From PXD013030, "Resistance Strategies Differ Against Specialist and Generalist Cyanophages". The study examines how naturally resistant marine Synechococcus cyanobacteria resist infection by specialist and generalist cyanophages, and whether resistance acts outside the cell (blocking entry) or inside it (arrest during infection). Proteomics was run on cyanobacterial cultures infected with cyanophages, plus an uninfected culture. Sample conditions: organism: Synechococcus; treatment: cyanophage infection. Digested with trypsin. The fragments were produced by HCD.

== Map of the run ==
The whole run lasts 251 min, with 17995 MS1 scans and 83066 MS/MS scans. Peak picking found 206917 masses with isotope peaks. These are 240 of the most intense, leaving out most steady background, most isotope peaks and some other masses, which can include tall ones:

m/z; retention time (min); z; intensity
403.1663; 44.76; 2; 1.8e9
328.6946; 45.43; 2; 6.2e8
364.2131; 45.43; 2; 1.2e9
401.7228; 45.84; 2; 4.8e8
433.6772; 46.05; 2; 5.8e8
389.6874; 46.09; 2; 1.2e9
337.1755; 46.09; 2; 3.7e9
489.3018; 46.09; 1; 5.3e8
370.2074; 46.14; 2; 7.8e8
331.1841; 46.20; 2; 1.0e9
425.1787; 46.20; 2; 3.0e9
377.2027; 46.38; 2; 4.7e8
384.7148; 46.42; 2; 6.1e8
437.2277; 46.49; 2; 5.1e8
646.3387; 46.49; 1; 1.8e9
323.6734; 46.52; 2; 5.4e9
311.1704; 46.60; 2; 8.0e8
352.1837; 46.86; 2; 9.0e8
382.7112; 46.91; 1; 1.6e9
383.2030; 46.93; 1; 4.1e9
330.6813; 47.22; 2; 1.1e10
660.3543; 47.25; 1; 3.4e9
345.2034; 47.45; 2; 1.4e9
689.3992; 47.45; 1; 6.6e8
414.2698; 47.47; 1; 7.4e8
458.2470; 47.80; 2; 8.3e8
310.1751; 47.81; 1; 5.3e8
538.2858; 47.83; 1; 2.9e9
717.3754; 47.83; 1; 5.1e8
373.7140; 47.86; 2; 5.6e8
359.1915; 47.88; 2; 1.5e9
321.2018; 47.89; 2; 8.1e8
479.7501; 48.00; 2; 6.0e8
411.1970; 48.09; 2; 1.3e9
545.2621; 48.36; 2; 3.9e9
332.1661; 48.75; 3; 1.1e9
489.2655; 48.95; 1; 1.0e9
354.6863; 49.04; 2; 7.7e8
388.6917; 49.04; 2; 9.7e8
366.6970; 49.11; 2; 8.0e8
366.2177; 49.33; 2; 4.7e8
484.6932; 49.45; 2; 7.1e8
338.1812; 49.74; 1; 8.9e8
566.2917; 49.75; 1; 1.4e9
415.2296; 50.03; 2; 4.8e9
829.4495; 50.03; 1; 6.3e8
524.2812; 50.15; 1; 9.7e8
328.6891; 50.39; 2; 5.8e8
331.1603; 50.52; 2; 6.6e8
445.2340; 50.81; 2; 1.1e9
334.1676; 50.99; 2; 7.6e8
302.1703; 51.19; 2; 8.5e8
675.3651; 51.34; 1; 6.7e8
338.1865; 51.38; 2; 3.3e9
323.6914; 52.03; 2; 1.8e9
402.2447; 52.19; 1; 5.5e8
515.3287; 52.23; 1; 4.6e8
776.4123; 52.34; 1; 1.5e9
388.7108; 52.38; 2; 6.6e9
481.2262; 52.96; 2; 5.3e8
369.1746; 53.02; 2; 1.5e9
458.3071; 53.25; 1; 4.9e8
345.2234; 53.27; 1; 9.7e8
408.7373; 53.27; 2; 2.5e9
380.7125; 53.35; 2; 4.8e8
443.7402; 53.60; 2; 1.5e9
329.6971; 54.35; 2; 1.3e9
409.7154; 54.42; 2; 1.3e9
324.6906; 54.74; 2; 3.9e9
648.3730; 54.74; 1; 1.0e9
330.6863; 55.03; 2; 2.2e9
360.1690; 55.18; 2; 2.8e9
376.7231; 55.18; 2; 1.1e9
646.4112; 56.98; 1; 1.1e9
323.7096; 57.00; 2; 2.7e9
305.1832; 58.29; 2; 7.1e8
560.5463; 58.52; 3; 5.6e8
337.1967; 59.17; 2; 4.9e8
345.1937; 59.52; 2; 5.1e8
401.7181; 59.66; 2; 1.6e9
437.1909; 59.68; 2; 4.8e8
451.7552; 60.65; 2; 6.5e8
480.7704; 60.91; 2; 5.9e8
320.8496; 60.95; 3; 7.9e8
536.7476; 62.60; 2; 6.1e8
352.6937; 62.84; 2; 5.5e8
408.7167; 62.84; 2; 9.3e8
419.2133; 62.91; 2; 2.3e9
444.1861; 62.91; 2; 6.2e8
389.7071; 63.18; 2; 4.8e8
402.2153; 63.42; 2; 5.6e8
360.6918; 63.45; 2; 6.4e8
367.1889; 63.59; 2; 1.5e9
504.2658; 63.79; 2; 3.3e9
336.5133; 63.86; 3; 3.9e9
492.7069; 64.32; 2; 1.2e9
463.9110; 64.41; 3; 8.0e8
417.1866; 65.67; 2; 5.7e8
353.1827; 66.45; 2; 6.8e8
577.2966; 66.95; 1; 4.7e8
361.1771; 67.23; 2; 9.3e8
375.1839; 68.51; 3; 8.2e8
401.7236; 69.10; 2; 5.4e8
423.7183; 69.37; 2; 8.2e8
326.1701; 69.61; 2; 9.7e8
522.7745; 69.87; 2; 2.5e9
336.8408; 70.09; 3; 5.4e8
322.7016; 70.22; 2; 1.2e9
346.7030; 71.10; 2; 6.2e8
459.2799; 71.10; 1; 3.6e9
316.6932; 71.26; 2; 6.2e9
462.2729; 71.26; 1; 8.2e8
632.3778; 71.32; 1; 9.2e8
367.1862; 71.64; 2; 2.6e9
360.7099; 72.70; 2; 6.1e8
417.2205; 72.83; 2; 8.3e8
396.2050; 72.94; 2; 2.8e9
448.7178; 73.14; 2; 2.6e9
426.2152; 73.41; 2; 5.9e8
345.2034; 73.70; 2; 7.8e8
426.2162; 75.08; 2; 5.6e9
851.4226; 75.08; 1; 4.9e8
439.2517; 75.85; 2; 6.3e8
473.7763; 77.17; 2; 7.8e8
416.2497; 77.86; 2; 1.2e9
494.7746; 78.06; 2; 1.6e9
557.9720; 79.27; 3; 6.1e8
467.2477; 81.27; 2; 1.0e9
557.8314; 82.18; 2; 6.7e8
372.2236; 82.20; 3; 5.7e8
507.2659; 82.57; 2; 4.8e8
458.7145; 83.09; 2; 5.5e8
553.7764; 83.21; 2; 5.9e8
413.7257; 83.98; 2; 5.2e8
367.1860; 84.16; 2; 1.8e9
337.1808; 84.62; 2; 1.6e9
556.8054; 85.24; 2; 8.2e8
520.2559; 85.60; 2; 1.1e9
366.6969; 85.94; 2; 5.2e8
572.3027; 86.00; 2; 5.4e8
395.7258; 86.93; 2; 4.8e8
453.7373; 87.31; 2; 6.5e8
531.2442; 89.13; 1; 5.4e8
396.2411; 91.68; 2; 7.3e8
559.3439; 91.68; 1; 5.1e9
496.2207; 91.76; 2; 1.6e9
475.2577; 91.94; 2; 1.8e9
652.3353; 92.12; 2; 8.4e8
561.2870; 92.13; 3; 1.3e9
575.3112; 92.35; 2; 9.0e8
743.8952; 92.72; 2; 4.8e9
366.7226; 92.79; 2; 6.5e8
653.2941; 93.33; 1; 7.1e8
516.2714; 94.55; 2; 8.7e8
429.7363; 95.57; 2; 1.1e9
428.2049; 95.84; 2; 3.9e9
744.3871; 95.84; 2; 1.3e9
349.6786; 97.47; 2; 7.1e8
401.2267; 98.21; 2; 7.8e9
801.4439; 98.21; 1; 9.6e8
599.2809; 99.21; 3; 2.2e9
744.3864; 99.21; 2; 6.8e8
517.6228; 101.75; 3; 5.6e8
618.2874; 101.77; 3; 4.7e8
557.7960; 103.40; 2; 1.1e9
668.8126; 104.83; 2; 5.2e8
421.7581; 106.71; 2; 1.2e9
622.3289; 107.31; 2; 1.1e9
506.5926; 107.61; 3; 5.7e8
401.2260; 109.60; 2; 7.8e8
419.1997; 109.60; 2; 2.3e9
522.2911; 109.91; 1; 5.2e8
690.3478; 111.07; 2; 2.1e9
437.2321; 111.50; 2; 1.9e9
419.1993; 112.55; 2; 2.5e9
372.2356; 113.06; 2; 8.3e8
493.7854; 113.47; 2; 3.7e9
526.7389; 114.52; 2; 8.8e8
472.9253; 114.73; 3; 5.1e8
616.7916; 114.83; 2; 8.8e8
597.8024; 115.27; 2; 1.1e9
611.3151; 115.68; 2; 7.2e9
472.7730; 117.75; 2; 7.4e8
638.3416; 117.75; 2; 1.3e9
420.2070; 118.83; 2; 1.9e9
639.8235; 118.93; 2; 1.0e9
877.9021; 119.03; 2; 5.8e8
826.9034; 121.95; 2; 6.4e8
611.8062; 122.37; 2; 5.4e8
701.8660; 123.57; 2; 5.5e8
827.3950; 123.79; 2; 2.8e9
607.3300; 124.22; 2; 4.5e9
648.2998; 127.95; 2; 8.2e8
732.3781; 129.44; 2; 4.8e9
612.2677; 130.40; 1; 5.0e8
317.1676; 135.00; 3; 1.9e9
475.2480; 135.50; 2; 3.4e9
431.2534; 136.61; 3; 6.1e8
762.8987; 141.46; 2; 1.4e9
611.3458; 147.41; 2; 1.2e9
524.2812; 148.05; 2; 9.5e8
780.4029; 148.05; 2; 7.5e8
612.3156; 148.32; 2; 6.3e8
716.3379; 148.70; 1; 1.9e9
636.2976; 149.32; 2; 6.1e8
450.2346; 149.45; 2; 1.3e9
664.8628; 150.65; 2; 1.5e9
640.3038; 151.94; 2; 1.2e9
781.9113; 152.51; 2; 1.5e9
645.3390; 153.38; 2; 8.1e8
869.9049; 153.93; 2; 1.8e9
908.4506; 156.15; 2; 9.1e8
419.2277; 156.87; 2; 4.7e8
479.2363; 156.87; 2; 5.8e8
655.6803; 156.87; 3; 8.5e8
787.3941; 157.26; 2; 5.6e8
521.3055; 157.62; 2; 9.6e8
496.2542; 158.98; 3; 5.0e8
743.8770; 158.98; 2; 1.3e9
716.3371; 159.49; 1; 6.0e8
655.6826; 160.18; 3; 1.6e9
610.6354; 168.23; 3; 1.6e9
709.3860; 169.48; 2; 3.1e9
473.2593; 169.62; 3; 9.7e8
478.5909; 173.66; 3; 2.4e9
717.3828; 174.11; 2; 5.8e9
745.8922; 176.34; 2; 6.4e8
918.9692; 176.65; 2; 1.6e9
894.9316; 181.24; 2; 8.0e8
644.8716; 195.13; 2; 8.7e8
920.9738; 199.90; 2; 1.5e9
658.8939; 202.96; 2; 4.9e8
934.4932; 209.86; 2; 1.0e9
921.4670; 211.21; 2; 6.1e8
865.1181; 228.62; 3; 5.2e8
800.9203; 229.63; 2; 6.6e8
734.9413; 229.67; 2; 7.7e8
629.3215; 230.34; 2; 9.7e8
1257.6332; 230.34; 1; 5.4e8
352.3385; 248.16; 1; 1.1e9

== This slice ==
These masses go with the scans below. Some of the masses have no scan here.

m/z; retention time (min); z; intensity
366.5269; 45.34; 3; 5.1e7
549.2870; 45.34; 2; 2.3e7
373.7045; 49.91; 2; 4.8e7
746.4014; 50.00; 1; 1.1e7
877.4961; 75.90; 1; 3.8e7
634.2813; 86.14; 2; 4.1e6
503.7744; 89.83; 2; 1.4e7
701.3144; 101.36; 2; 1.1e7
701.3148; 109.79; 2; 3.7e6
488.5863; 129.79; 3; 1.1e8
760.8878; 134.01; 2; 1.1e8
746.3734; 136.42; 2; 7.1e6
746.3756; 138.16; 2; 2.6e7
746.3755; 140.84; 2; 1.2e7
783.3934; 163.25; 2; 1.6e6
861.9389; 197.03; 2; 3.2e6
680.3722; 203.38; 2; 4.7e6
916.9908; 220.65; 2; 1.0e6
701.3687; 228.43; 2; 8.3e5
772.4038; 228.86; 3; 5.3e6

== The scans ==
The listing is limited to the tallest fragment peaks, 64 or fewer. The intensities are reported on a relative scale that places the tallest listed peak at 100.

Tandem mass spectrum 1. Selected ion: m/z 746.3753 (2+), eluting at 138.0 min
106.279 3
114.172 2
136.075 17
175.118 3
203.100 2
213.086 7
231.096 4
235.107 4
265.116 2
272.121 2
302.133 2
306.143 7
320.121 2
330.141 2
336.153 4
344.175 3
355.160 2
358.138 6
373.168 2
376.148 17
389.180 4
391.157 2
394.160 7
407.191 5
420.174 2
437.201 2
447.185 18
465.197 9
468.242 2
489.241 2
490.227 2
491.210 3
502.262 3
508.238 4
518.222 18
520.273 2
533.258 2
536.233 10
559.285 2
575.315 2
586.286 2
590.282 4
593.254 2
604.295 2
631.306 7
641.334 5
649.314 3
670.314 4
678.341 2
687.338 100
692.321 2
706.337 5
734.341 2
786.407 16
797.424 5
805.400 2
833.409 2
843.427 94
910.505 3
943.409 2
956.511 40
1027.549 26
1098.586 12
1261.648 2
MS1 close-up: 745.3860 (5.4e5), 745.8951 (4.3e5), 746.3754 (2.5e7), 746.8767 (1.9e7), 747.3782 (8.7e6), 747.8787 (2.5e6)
Candidate sequences: {"ETYAALGVPTGS(+27.99)AAR": "fair, 80%"}
Interpreted peaks: 687.338 = y7, 843.427 = y9, 956.511 = y10, 1027.549 = y11, 518.222 = b5-H2O, 447.185 = b4-H2O, 376.148 = b3-H2O, 136.075 = imm(Y), 786.407 = y8, 1098.586 = y12, 536.233 = b5, 465.197 = b4, 213.086 = b2-H2O, 631.306 = b6-H2O, 306.143 = int(YAA), 394.160 = b3, 706.337 = b7, 407.191 = int(TYAA), 235.107 = int(YA), 670.314 = y7-NH3, 231.096 = b2, 336.153 = int(TYA), 508.238 = a5, 590.282 = y6, 175.118 = y1, 649.314 = b6, 344.175 = y7^2, 1261.648 = y13, 265.116 = int(TY), 805.400 = b8, 203.100 = a2, 489.241 = y5, 678.341 = a7, 437.201 = a4

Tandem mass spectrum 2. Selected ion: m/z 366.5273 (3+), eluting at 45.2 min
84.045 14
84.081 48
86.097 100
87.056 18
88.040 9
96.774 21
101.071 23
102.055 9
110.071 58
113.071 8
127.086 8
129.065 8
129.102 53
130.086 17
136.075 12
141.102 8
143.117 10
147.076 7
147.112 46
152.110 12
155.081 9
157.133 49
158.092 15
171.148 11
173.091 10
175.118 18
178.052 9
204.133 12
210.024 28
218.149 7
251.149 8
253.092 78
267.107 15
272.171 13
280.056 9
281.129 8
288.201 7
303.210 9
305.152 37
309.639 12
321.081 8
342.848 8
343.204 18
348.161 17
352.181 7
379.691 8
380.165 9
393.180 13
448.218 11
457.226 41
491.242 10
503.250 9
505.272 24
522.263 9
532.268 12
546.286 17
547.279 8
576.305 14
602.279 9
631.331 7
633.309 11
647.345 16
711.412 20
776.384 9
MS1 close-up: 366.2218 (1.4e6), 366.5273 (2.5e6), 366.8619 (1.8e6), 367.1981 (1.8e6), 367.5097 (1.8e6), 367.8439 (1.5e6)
Candidate sequences: {"AIHEAASDRK": "firm, 99%"}
Interpreted peaks: 86.097 = imm(L/I), 110.071 = imm(H), 129.102 = y1-H2O, 157.133 = a2, 84.081 = imm(K-NH3), 147.112 = y1, 457.226 = y8^2, 305.152 = y8^3, 505.272 = y4, 130.086 = y1-NH3, 647.345 = y6, 84.045 = imm(E-H2O), 576.305 = y5, 152.110 = y2^2, 448.218 = y8-H2O^2, 522.263 = b5, 88.040 = imm(D), 303.210 = y2, 776.384 = y7, 102.055 = imm(E), 379.691 = y7-H2O^2, 342.848 = y9^3

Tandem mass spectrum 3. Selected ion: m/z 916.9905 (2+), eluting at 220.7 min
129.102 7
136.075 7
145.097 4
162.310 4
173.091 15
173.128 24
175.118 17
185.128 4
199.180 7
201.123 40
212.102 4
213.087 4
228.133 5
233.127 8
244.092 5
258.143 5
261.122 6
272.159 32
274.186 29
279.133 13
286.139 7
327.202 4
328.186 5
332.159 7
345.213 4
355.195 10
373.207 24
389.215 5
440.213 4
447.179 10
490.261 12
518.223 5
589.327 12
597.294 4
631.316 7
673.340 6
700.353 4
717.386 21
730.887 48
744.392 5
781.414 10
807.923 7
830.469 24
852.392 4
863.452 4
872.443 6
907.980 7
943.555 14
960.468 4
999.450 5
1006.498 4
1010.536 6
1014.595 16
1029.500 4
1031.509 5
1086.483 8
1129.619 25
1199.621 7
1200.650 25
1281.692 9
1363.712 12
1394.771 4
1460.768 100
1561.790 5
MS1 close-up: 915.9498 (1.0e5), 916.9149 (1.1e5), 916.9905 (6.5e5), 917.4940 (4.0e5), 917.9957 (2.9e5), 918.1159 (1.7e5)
Candidate sequences: {"SLATPYADALLQVTDVR": "firm, 99%"}
Interpreted peaks: 1460.768 = y13, 730.887 = y13^2, 201.123 = b2, 272.159 = b3, 274.186 = y2, 1200.650 = y11, 1129.619 = y10, 830.469 = y7, 173.128 = a2, 373.207 = b4, 717.386 = y6, 175.118 = y1, 1014.595 = y9, 173.091 = int(AT), 943.555 = y8, 490.261 = y4, 1363.712 = y12, 589.327 = y5, 781.414 = y14^2, 355.195 = b4-H2O, 233.127 = int(PY-CO), 136.075 = imm(Y), 907.980 = precursor-H2O^2, 332.159 = int(PYA), 807.923 = y15-H2O^2, 261.122 = int(PY), 518.223 = int(PYADA), 228.133 = int(QV), 389.215 = y3, 185.128 = int(LA), 700.353 = y6-NH3, 145.097 = int(AT-CO), 345.213 = a4

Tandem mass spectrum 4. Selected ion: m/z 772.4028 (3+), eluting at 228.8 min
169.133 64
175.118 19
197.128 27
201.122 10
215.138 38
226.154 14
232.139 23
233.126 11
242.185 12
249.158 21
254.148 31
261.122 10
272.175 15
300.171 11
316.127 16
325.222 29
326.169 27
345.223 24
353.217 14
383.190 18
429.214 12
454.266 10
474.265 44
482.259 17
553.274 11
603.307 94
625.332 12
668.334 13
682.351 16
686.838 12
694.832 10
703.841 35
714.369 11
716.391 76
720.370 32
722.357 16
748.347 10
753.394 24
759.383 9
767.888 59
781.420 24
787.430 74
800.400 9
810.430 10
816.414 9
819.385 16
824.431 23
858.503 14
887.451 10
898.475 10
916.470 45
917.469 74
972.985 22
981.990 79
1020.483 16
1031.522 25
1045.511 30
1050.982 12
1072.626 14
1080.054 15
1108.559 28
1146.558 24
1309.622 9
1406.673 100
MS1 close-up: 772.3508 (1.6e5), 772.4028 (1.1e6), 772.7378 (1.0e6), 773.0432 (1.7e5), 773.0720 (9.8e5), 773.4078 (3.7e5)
Candidate sequences: {"VGPVEWLKPYTEEALEELGR": "firm, 99%"}
Interpreted peaks: 1406.673 = y12, 603.307 = y5, 981.990 = y16^2, 716.391 = y6, 917.469 = y15^2, 787.430 = y7, 169.133 = int(PV-CO), 767.888 = y13^2, 916.470 = y8, 474.265 = y4, 703.841 = y12^2, 720.370 = y18^3, 254.148 = b3, 1045.511 = y9, 325.222 = a4, 1108.559 = y19^2, 197.128 = int(PV), 326.169 = int(PVE), 1031.522 = y17^2, 1146.558 = y10, 345.223 = y3, 781.420 = b7, 824.431 = y14^2, 232.139 = y2, 972.985 = y16-H2O^2, 175.118 = y1, 383.190 = int(GPVE), 482.259 = b5, 316.127 = int(EW), 1080.054 = y18^2, 272.175 = int(WL-CO), 226.154 = a3, 353.217 = b4, 668.334 = b6, 625.332 = int(PVEWL), 429.214 = int(EWL), 242.185 = int(LK), 233.126 = int(PY-CO), 300.171 = int(WL), 454.266 = a5, 694.832 = y12-H2O^2, 261.122 = int(PY), 800.400 = b14^2, 1309.622 = y11

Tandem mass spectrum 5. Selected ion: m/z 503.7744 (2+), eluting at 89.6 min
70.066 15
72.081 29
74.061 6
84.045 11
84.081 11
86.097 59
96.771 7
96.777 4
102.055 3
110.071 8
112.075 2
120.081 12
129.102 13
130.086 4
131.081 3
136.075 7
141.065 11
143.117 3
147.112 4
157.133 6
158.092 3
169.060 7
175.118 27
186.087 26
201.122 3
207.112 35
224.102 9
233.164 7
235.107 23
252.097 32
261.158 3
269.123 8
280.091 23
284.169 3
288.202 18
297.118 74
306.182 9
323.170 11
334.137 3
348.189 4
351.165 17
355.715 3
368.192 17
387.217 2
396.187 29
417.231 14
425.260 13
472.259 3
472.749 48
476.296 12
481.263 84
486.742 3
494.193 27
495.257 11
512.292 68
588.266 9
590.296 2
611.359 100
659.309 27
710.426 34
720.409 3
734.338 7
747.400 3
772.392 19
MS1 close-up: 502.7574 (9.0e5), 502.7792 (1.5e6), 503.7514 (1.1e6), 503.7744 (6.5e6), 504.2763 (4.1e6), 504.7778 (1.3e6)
Candidate sequences: no peptide assigned

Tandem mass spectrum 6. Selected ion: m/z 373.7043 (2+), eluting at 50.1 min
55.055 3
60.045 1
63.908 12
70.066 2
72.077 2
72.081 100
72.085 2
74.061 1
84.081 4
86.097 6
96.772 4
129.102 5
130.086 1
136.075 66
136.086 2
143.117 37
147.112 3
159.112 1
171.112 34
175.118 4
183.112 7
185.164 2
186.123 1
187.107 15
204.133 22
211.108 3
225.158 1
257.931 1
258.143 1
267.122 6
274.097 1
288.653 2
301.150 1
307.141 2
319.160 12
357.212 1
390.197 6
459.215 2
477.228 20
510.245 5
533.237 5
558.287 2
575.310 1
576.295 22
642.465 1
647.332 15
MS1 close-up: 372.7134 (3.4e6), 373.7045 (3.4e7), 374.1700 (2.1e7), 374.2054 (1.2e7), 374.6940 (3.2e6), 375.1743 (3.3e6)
Candidate sequences: {"VAVSAN(+0.98)GK": "firm, 99%"}
Interpreted peaks: 72.081 = imm(V), 143.117 = a2, 171.112 = b2, 576.295 = y6, 204.133 = y2, 477.228 = y5, 187.107 = y2-NH3, 647.332 = y7, 319.160 = y3, 390.197 = y4, 129.102 = y1-H2O, 84.081 = imm(K-NH3), 147.112 = y1, 558.287 = y6-H2O, 288.653 = y6^2, 459.215 = y5-H2O, 258.143 = int(AVS), 130.086 = y1-NH3, 60.045 = imm(S), 357.212 = b4, 186.123 = y2-H2O, 301.150 = y3-H2O

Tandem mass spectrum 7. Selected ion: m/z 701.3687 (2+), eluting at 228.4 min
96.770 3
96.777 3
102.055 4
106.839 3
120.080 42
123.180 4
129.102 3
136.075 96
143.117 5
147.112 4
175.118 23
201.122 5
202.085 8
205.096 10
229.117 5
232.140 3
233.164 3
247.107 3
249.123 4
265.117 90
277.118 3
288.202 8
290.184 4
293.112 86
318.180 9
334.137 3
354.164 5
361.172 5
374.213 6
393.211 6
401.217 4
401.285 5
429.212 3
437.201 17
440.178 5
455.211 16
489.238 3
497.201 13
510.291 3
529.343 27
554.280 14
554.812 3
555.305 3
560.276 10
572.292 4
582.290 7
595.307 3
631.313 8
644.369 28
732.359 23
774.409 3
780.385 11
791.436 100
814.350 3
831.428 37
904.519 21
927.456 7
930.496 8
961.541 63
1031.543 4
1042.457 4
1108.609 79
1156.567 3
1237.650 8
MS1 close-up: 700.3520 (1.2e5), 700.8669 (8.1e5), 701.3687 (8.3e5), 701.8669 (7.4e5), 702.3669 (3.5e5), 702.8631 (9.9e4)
Candidate sequences: {"YEFGIFN(+0.98)QLIR selected as M+1": "fair, 80%", "YEFGIFDQLIR selected as M+1": "speculative, 10%"}
Interpreted peaks for the first candidate: 791.436 = y6, 136.075 = imm(Y), 265.117 = a2, 293.112 = b2, 1108.609 = y9, 961.541 = y8, 120.080 = imm(F), 644.369 = y5, 529.343 = y4, 175.118 = y1, 904.519 = y7, 497.201 = b4, 205.096 = int(FG), 318.180 = int(FGI), 288.202 = y2, 1237.650 = y10, 440.178 = b3, 401.285 = y3, 102.055 = imm(E), 249.123 = int(EF-CO), 554.812 = y9^2, 334.137 = int(EFG), 277.118 = int(EF), 774.409 = y6-NH3

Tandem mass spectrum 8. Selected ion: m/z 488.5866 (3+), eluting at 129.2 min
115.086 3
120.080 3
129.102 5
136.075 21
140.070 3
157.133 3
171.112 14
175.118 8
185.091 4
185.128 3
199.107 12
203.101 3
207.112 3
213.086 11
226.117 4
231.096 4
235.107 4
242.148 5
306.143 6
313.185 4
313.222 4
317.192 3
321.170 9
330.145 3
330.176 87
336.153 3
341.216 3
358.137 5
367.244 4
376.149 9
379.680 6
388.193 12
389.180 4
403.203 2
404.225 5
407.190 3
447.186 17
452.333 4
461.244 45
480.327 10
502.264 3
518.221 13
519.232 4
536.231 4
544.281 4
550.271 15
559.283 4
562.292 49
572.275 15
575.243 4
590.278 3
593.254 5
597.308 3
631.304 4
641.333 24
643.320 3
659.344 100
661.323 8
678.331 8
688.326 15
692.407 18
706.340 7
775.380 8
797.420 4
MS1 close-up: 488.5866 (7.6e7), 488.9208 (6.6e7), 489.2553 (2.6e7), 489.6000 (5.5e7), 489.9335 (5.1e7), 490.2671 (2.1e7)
Candidate sequences: {"ETYAALGVPTGSAAR": "firm, 99%"}
Interpreted peaks: 659.344 = y7, 330.176 = y7^2, 562.292 = y6, 461.244 = y5, 641.333 = y7-H2O, 136.075 = imm(Y), 447.186 = b4-H2O, 688.326 = b7-H2O, 171.112 = int(LG), 518.221 = b5-H2O, 199.107 = int(PT), 213.086 = b2-H2O, 376.149 = b3-H2O, 321.170 = y7-H2O^2, 175.118 = y1, 706.340 = b7, 306.143 = int(YAA), 242.148 = int(ALG), 404.225 = y4, 536.231 = b5, 235.107 = int(YA), 544.281 = y6-H2O, 313.185 = int(AALG), 631.304 = b6-H2O, 797.420 = y9-H2O, 231.096 = b2, 336.153 = int(TYA), 203.101 = a2, 185.128 = int(AL), 407.190 = int(TYAA), 207.112 = int(YA-CO), 157.133 = int(AL-CO), 317.192 = y3, 341.216 = int(ALGV)

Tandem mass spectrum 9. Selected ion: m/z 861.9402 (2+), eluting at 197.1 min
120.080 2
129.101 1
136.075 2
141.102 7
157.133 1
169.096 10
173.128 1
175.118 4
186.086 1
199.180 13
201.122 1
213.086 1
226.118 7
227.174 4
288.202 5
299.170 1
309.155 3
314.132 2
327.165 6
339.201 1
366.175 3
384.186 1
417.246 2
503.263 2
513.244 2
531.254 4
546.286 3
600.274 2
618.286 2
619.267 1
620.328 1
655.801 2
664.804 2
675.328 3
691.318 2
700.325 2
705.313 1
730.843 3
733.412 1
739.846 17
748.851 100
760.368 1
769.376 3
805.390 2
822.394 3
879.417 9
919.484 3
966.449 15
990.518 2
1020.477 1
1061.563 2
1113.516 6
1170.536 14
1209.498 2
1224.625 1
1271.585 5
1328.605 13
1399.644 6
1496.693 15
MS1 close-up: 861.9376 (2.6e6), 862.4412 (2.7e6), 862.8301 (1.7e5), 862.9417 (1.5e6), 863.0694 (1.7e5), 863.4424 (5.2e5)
Candidate sequences: {"LIPAGTGFSGFEEELR": "firm, 99%"}
Interpreted peaks: 748.851 = y14^2, 739.846 = y14-H2O^2, 966.449 = y8, 1496.693 = y14, 1170.536 = y10, 1328.605 = y12, 199.180 = a2, 169.096 = int(PA), 879.417 = y7, 141.102 = int(PA-CO), 226.118 = int(PAG), 1113.516 = y9, 327.165 = int(PAGT), 1399.644 = y13, 288.202 = y2, 1271.585 = y11, 227.174 = b2, 175.118 = y1, 531.254 = int(PAGTGF), 675.328 = y5, 822.394 = y6, 546.286 = y4, 700.325 = y13^2, 417.246 = y3, 120.080 = imm(F), 664.804 = y12^2, 655.801 = y12-H2O^2, 691.318 = y13-H2O^2, 805.390 = y15^2, 384.186 = int(PAGTG), 339.201 = int(IPAG)

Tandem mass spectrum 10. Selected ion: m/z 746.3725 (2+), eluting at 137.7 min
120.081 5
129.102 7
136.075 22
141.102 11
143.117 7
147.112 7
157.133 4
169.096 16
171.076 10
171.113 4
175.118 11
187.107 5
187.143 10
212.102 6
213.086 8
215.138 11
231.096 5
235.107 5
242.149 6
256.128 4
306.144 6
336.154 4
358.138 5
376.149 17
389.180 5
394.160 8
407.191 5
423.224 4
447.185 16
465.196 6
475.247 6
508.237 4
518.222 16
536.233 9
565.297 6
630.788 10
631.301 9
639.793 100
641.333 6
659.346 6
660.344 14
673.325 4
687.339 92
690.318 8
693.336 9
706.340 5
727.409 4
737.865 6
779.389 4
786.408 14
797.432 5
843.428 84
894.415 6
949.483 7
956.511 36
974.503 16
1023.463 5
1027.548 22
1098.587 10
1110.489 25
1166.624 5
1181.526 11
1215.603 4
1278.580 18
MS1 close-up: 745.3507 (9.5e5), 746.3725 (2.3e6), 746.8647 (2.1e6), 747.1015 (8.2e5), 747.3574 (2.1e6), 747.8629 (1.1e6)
Relative to scan 8, this peptide measures about 27.99 Da heavier. Shared peaks include scan 8's b2, b5, b7 and y1. Shifted by that mass: that scan's y7 to 687.339.
Candidate sequences: {"ETYAALGVPTGS(+27.99)AAR": "tentative, 50%", "ETYAALGVPT(+27.99)GSAAR": "speculative, 35%"}
Interpreted peaks for the first candidate: 687.339 = y7, 843.428 = y9, 956.511 = y10, 1027.548 = y11, 136.075 = imm(Y), 376.149 = b3-H2O, 447.185 = b4-H2O, 518.222 = b5-H2O, 786.408 = y8, 175.118 = y1, 1098.587 = y12, 536.233 = b5, 631.301 = b6-H2O, 394.160 = b3, 213.086 = b2-H2O, 143.117 = int(LG-CO), 306.144 = int(YAA), 242.149 = int(ALG), 737.865 = precursor-NH3^2, 465.196 = b4, 706.340 = b7, 235.107 = int(YA), 231.096 = b2, 407.191 = int(TYAA), 171.113 = int(LG), 336.154 = int(TYA), 256.128 = int(PTG), 508.237 = a5

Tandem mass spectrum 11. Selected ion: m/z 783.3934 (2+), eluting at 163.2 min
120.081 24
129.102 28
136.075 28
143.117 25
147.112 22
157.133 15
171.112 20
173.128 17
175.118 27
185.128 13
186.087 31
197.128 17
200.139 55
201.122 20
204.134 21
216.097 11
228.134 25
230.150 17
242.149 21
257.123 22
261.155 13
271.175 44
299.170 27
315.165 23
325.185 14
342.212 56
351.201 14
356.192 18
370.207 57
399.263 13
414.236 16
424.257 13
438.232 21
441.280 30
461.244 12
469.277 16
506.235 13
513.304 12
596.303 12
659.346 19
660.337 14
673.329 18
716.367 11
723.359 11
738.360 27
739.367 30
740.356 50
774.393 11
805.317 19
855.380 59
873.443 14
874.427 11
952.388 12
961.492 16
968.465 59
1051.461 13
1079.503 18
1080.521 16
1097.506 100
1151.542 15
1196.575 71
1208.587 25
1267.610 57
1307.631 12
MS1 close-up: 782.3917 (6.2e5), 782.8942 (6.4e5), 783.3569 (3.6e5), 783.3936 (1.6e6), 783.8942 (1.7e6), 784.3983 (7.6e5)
Candidate sequences: {"GAGLAVELDGSSASFGK": "firm, 99%"}
Interpreted peaks: 1097.506 = y11, 1196.575 = y12, 968.465 = y10, 855.380 = y9, 1267.610 = y13, 370.207 = b5, 342.212 = a5, 740.356 = y8, 271.175 = a4, 186.087 = b3, 441.280 = a6, 129.102 = y1-H2O, 299.170 = b4, 143.117 = int(GL-CO), 120.081 = imm(F), 147.112 = y1, 204.134 = y2, 242.149 = int(AGL), 438.232 = y4, 171.112 = int(GL), 1079.503 = y11-H2O, 469.277 = b6, 157.133 = int(LA-CO), 351.201 = y3, 185.128 = int(LA), 596.303 = y6

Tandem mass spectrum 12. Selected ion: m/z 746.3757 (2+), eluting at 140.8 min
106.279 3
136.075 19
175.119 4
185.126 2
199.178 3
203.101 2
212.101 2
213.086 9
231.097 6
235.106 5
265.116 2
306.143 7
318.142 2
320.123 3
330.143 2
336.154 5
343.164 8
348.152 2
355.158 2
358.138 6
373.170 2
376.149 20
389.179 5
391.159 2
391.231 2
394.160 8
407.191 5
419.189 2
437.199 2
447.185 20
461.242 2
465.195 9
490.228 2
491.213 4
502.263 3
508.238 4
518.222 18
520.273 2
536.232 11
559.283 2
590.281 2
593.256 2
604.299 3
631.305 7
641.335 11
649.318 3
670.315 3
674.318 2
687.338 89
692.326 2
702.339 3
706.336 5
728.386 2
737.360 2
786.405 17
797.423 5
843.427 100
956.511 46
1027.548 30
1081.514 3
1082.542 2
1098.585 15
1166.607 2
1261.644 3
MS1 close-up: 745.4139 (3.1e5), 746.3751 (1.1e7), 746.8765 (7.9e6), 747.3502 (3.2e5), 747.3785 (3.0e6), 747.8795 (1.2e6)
Relative to scan 8, this peptide measures about 28.00 Da heavier. Shared peaks include scan 8's b2, b5, b7, y1 and y5. Moved by the same mass: that scan's y6 to 590.281, y7 to 687.338.
Candidate sequences: {"ETYAALGVPT(+27.99)GSAAR": "fair, 80%", "ETYAALGVPTGS(+27.99)AAR": "speculative, 10%"}
Interpreted peaks for the first candidate: 843.427 = y9, 687.338 = y7, 956.511 = y10, 1027.548 = y11, 376.149 = b3-H2O, 447.185 = b4-H2O, 136.075 = imm(Y), 518.222 = b5-H2O, 786.405 = y8, 1098.585 = y12, 536.232 = b5, 465.195 = b4, 213.086 = b2-H2O, 394.160 = b3, 631.305 = b6-H2O, 306.143 = int(YAA), 231.097 = b2, 407.191 = int(TYAA), 706.336 = b7, 336.154 = int(TYA), 235.106 = int(YA), 175.119 = y1, 508.238 = a5, 649.318 = b6, 670.315 = y7-NH3, 1261.644 = y13, 265.116 = int(TY), 437.199 = a4, 590.281 = y6, 203.101 = a2, 318.142 = int(TYA-H2O), 461.242 = y5, 185.126 = int(AL), 737.360 = precursor-H2O^2

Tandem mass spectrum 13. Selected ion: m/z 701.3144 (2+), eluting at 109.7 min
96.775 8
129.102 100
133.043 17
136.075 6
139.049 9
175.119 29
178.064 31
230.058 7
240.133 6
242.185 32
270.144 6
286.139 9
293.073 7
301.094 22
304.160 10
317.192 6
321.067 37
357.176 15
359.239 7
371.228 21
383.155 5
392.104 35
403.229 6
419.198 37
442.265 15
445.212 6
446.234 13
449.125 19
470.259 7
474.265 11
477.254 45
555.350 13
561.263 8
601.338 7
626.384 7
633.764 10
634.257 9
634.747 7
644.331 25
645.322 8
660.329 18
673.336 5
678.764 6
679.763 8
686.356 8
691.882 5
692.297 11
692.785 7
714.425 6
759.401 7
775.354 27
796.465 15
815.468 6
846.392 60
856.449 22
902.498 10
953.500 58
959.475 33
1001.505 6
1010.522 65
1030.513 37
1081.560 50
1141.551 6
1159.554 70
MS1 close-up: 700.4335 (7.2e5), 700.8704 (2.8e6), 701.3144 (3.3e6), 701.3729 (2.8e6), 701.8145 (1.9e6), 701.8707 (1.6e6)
Candidate sequences: {"C(+57.02)C(+57.02)AGPPN(+0.98)GIAVER": "good, 90%"}
Interpreted peaks: 1010.522 = y10, 953.500 = y9, 1081.560 = y11, 477.254 = y9^2, 321.067 = b2, 392.104 = b3, 175.119 = y1, 856.449 = y8, 449.125 = b4, 133.043 = a1, 357.176 = int(N(+0.98)GIA), 474.265 = y4, 304.160 = y2, 286.139 = int(N(+0.98)GI), 293.073 = a2, 759.401 = y7, 403.229 = y3

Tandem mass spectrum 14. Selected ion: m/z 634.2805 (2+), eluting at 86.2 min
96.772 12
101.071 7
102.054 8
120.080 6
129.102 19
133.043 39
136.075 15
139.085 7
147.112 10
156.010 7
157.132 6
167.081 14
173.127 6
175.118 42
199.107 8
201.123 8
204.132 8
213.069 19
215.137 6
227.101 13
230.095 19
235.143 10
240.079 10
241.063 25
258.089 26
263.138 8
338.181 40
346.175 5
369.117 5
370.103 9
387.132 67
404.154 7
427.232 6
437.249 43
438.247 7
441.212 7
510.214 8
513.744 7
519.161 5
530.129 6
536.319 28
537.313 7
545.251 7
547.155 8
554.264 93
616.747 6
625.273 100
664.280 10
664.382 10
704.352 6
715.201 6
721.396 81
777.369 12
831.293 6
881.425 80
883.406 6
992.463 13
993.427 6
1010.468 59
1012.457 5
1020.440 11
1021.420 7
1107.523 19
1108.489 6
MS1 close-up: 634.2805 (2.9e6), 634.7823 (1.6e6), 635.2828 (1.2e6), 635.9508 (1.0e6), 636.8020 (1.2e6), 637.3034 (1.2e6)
Candidate sequences: {"C(+57.02)PEC(+57.02)GQVVYR": "firm, 99%"}
Interpreted peaks: 625.273 = precursor-H2O^2, 554.264 = y9^2, 721.396 = y6, 881.425 = y7, 387.132 = b3, 1010.468 = y8, 437.249 = y3, 175.118 = y1, 338.181 = y2, 133.043 = a1, 536.319 = y4, 258.089 = b2, 1107.523 = y9, 230.095 = a2, 136.075 = imm(Y), 992.463 = y8-H2O, 227.101 = int(PE), 235.143 = int(VY-CO), 240.079 = b2-H2O, 263.138 = int(VY), 199.107 = int(PE-CO), 102.054 = imm(E), 441.212 = y7^2, 101.071 = imm(Q), 369.117 = b3-H2O

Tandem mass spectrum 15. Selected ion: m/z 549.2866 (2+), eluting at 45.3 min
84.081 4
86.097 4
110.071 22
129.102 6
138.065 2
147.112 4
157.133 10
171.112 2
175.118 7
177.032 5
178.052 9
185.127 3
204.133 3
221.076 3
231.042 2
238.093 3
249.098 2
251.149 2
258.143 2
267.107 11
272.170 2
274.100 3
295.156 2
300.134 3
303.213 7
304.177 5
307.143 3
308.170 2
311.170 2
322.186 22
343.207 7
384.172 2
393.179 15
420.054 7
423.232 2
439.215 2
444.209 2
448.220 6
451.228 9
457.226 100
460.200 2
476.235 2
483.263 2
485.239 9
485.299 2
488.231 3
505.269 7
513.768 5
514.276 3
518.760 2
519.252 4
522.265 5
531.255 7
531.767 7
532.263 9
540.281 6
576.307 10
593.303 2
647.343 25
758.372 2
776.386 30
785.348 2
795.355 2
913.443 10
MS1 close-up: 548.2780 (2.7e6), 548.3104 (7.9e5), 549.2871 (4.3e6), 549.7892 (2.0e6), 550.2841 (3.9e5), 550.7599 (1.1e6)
The same neutral mass as scan 2, in a different charge state and at about the same time. The peaks in common include that scan's b5, y1, y2, y4, y5, y6, y7 and y8^2.
Candidate sequences: {"AIHEAASDRK": "firm, 99%"}
Interpreted peaks: 457.226 = y8^2, 776.386 = y7, 647.343 = y6, 322.186 = b3, 110.071 = imm(H), 267.107 = int(HE), 576.307 = y5, 913.443 = y8, 157.133 = a2, 451.228 = b4, 303.213 = y2, 505.269 = y4, 448.220 = y8-H2O^2, 129.102 = y1-H2O, 540.281 = precursor-H2O^2, 513.768 = y9^2, 304.177 = b3-H2O, 522.265 = b5, 147.112 = y1, 84.081 = imm(K-NH3), 86.097 = imm(L/I), 274.100 = int(ASD), 185.127 = b2, 593.303 = b6, 249.098 = int(HE-H2O), 758.372 = y7-H2O, 251.149 = int(IH), 423.232 = a4, 476.235 = b9^2, 795.355 = b8

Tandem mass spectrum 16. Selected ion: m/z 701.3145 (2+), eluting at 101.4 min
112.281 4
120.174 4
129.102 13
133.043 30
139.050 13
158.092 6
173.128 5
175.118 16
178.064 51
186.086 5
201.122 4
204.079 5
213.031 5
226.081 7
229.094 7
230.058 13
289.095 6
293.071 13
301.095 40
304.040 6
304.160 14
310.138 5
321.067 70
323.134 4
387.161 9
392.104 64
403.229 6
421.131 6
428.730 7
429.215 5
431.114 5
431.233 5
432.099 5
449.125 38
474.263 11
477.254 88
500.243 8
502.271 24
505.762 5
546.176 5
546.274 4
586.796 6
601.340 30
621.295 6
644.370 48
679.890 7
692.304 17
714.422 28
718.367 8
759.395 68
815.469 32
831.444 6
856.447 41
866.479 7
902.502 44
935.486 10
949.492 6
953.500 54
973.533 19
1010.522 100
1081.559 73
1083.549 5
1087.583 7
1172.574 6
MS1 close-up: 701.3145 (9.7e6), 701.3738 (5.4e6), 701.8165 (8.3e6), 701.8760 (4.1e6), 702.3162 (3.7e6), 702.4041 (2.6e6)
The same precursor as scan 13, but 8 min earlier. Shared peaks include that scan's y3, y4, y7, y8, y9, y9^2, y10 and y11.
Candidate sequences: {"C(+57.02)C(+57.02)AGPPN(+0.98)GIAVER": "firm, 99%"}
Interpreted peaks: 1010.522 = y10, 477.254 = y9^2, 1081.559 = y11, 321.067 = b2, 759.395 = y7, 392.104 = b3, 953.500 = y9, 644.370 = y6, 856.447 = y8, 449.125 = b4, 133.043 = a1, 692.304 = precursor-H2O^2, 175.118 = y1, 304.160 = y2, 293.071 = a2, 474.263 = y4, 935.486 = y9-H2O, 428.730 = y8^2, 289.095 = int(C(+57.02)AG), 403.229 = y3, 621.295 = y12^2, 158.092 = y1-NH3, 421.131 = a4, 431.114 = b4-H2O, 546.176 = b5, 310.138 = int(PPN(+0.98)), 505.762 = y10^2

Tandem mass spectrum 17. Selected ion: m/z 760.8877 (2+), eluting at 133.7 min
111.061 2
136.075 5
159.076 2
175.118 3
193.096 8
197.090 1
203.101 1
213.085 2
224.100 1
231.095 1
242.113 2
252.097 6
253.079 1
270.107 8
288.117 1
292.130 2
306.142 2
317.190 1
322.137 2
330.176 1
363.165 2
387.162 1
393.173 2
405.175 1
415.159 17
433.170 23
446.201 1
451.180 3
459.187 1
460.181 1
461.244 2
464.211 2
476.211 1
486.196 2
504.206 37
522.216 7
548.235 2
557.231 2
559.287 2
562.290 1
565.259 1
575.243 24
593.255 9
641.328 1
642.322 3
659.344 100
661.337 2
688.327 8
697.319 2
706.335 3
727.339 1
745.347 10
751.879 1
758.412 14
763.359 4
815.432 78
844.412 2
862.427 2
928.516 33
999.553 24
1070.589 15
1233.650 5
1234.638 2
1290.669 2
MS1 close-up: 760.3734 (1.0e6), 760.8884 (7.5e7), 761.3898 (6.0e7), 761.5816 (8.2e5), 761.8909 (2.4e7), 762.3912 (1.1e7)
Candidate sequences: {"E(+57.02)TYAALGVPTGSAAR": "tentative, 50%", "(+57.02)-ETYAALGVPTGSAAR": "speculative, 15%"}
Interpreted peaks for the first candidate: 659.344 = y7, 815.432 = y9, 504.206 = b4-H2O, 928.516 = y10, 575.243 = b5-H2O, 999.553 = y11, 433.170 = b3-H2O, 1070.589 = y12, 758.412 = y8, 745.347 = b7-H2O, 593.255 = b5, 270.107 = b2-H2O, 688.327 = b6-H2O, 522.216 = b4, 1233.650 = y13, 136.075 = imm(Y), 763.359 = b7, 451.180 = b3, 642.322 = y7-NH3, 175.118 = y1, 706.335 = b6, 844.412 = b8-H2O, 159.076 = a1, 461.244 = y5, 862.427 = b8, 306.142 = int(YAA), 330.176 = y7^2, 565.259 = a5, 641.328 = y7-H2O, 288.117 = b2, 317.190 = y3, 562.290 = y6, 751.879 = precursor-H2O^2

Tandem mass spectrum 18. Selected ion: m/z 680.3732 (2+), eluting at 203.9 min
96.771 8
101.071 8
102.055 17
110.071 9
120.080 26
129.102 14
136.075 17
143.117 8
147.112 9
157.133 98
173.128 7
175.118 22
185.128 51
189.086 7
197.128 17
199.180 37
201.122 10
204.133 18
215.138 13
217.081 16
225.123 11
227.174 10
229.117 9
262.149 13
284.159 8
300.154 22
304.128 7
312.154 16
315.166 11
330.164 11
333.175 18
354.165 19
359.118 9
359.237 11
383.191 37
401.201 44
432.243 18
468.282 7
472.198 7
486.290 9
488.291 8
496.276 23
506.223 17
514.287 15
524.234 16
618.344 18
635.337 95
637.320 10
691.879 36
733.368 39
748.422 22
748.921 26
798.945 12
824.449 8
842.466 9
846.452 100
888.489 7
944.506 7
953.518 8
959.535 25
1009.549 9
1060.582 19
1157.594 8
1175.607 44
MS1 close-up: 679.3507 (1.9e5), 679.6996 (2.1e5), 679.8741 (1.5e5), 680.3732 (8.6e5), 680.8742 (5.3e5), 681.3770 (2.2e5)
Candidate sequences: {"AIDTIIDSVVEGK": "firm, 99%"}
Interpreted peaks: 846.452 = y8, 157.133 = a2, 185.128 = b2, 401.201 = b4, 1175.607 = y11, 733.368 = y7, 383.191 = b4-H2O, 199.180 = int(II-CO), 959.535 = y9, 496.276 = b5-H2O, 300.154 = b3, 1060.582 = y10, 333.175 = y3, 618.344 = y6, 204.133 = y2, 432.243 = y4, 197.128 = int(TI-H2O), 102.055 = imm(E), 217.081 = int(DT), 312.154 = int(IDT-H2O), 514.287 = b5, 129.102 = y1-H2O, 215.138 = int(TI), 330.164 = int(IDT), 315.166 = y3-H2O, 201.122 = int(ID-CO), 227.174 = int(II), 229.117 = int(ID), 1009.549 = b10-H2O, 147.112 = y1, 486.290 = a5, 1157.594 = y11-H2O, 189.086 = int(DT-CO)

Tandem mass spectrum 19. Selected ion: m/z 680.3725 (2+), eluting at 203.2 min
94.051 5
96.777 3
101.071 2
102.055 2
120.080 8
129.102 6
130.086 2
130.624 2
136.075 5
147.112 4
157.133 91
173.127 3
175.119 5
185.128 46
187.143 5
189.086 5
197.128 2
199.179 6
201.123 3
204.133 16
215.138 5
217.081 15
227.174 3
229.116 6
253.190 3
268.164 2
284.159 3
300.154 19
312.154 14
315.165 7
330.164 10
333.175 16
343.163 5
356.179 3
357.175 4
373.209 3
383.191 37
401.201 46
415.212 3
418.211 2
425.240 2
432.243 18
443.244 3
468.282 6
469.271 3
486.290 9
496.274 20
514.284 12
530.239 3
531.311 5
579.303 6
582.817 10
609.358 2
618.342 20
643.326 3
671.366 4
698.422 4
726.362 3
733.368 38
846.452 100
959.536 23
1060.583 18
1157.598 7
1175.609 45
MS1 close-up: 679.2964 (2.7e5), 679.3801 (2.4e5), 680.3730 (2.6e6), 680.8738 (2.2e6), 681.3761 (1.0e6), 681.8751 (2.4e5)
Same precursor as scan 18. Recurring here: scan 18's y3, y4, y6, y7, y8, y9, y10 and y11.
Candidate sequences: {"AIDTIIDSVVEGK": "firm, 99%"}
Interpreted peaks: 846.452 = y8, 157.133 = a2, 401.201 = b4, 185.128 = b2, 1175.609 = y11, 733.368 = y7, 383.191 = b4-H2O, 959.536 = y9, 618.342 = y6, 496.274 = b5-H2O, 300.154 = b3, 1060.583 = y10, 432.243 = y4, 333.175 = y3, 204.133 = y2, 217.081 = int(DT), 312.154 = int(IDT-H2O), 514.284 = b5, 330.164 = int(IDT), 486.290 = a5, 1157.598 = y11-H2O, 315.165 = y3-H2O, 229.116 = int(ID), 579.303 = y11-H2O^2, 199.179 = int(II-CO), 129.102 = y1-H2O, 187.143 = int(TI-CO), 215.138 = int(TI), 189.086 = int(DT-CO), 531.311 = y5, 147.112 = y1, 671.366 = precursor-H2O^2, 201.123 = int(ID-CO), 227.174 = int(II), 415.212 = y4-NH3, 443.244 = int(IDTI), 373.209 = a4, 102.055 = imm(E), 197.128 = int(TI-H2O), 130.086 = y1-NH3, 609.358 = b6-H2O

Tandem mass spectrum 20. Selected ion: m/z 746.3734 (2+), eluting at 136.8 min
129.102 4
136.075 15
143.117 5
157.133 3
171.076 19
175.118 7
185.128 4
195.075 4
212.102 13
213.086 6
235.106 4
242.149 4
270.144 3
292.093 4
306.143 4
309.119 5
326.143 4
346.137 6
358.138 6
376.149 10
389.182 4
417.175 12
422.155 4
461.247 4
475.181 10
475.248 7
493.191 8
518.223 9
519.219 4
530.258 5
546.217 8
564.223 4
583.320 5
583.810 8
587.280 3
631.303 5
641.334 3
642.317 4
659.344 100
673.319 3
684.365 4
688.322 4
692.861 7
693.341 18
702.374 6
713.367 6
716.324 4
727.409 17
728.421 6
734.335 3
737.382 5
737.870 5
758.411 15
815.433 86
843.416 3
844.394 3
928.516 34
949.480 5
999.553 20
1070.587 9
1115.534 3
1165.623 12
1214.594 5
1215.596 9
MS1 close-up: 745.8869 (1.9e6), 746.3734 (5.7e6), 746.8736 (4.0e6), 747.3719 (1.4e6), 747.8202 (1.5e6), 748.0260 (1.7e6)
Candidate sequences: {"ET(+27.99)YAALGVPTGSAAR": "speculative, 35%", "(+27.99)-ETYAALGVPTGSAAR": "speculative, 20%"}
Interpreted peaks for the first candidate: 659.344 = y7, 815.433 = y9, 928.516 = y10, 999.553 = y11, 758.411 = y8, 136.075 = imm(Y), 475.181 = b4-H2O, 1070.587 = y12, 546.217 = b5-H2O, 493.191 = b4, 175.118 = y1, 242.149 = int(ALG), 461.247 = y5, 422.155 = b3, 306.143 = int(YAA), 564.223 = b5, 235.106 = int(YA), 716.324 = b7-H2O, 642.317 = y7-NH3, 185.128 = int(AL), 641.334 = y7-H2O, 734.335 = b7, 157.133 = int(AL-CO)

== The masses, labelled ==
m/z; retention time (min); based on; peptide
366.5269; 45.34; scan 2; AIHEAASDRK
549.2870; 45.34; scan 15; AIHEAASDRK
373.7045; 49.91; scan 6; VAVSAN(+0.98)GK
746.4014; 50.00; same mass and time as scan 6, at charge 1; VAVSAN(+0.98)GK
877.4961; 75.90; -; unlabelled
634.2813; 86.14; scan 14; C(+57.02)PEC(+57.02)GQVVYR
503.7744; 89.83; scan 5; unlabelled
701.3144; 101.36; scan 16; C(+57.02)C(+57.02)AGPPN(+0.98)GIAVER
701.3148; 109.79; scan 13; C(+57.02)C(+57.02)AGPPN(+0.98)GIAVER
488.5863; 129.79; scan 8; ETYAALGVPTGSAAR
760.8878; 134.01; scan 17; E(+57.02)TYAALGVPTGSAAR (only a guess)
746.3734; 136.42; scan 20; ET(+27.99)YAALGVPTGSAAR (only a guess)
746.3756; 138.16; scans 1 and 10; ETYAALGVPTGS(+27.99)AAR (uncertain)
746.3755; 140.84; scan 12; ETYAALGVPT(+27.99)GSAAR (site uncertain)
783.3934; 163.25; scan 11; GAGLAVELDGSSASFGK
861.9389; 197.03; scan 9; LIPAGTGFSGFEEELR
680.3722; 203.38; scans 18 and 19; AIDTIIDSVVEGK
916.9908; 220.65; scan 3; SLATPYADALLQVTDVR
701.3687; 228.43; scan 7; YEFGIFN(+0.98)QLIR selected as M+1 (uncertain)
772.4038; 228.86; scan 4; VGPVEWLKPYTEEALEELGR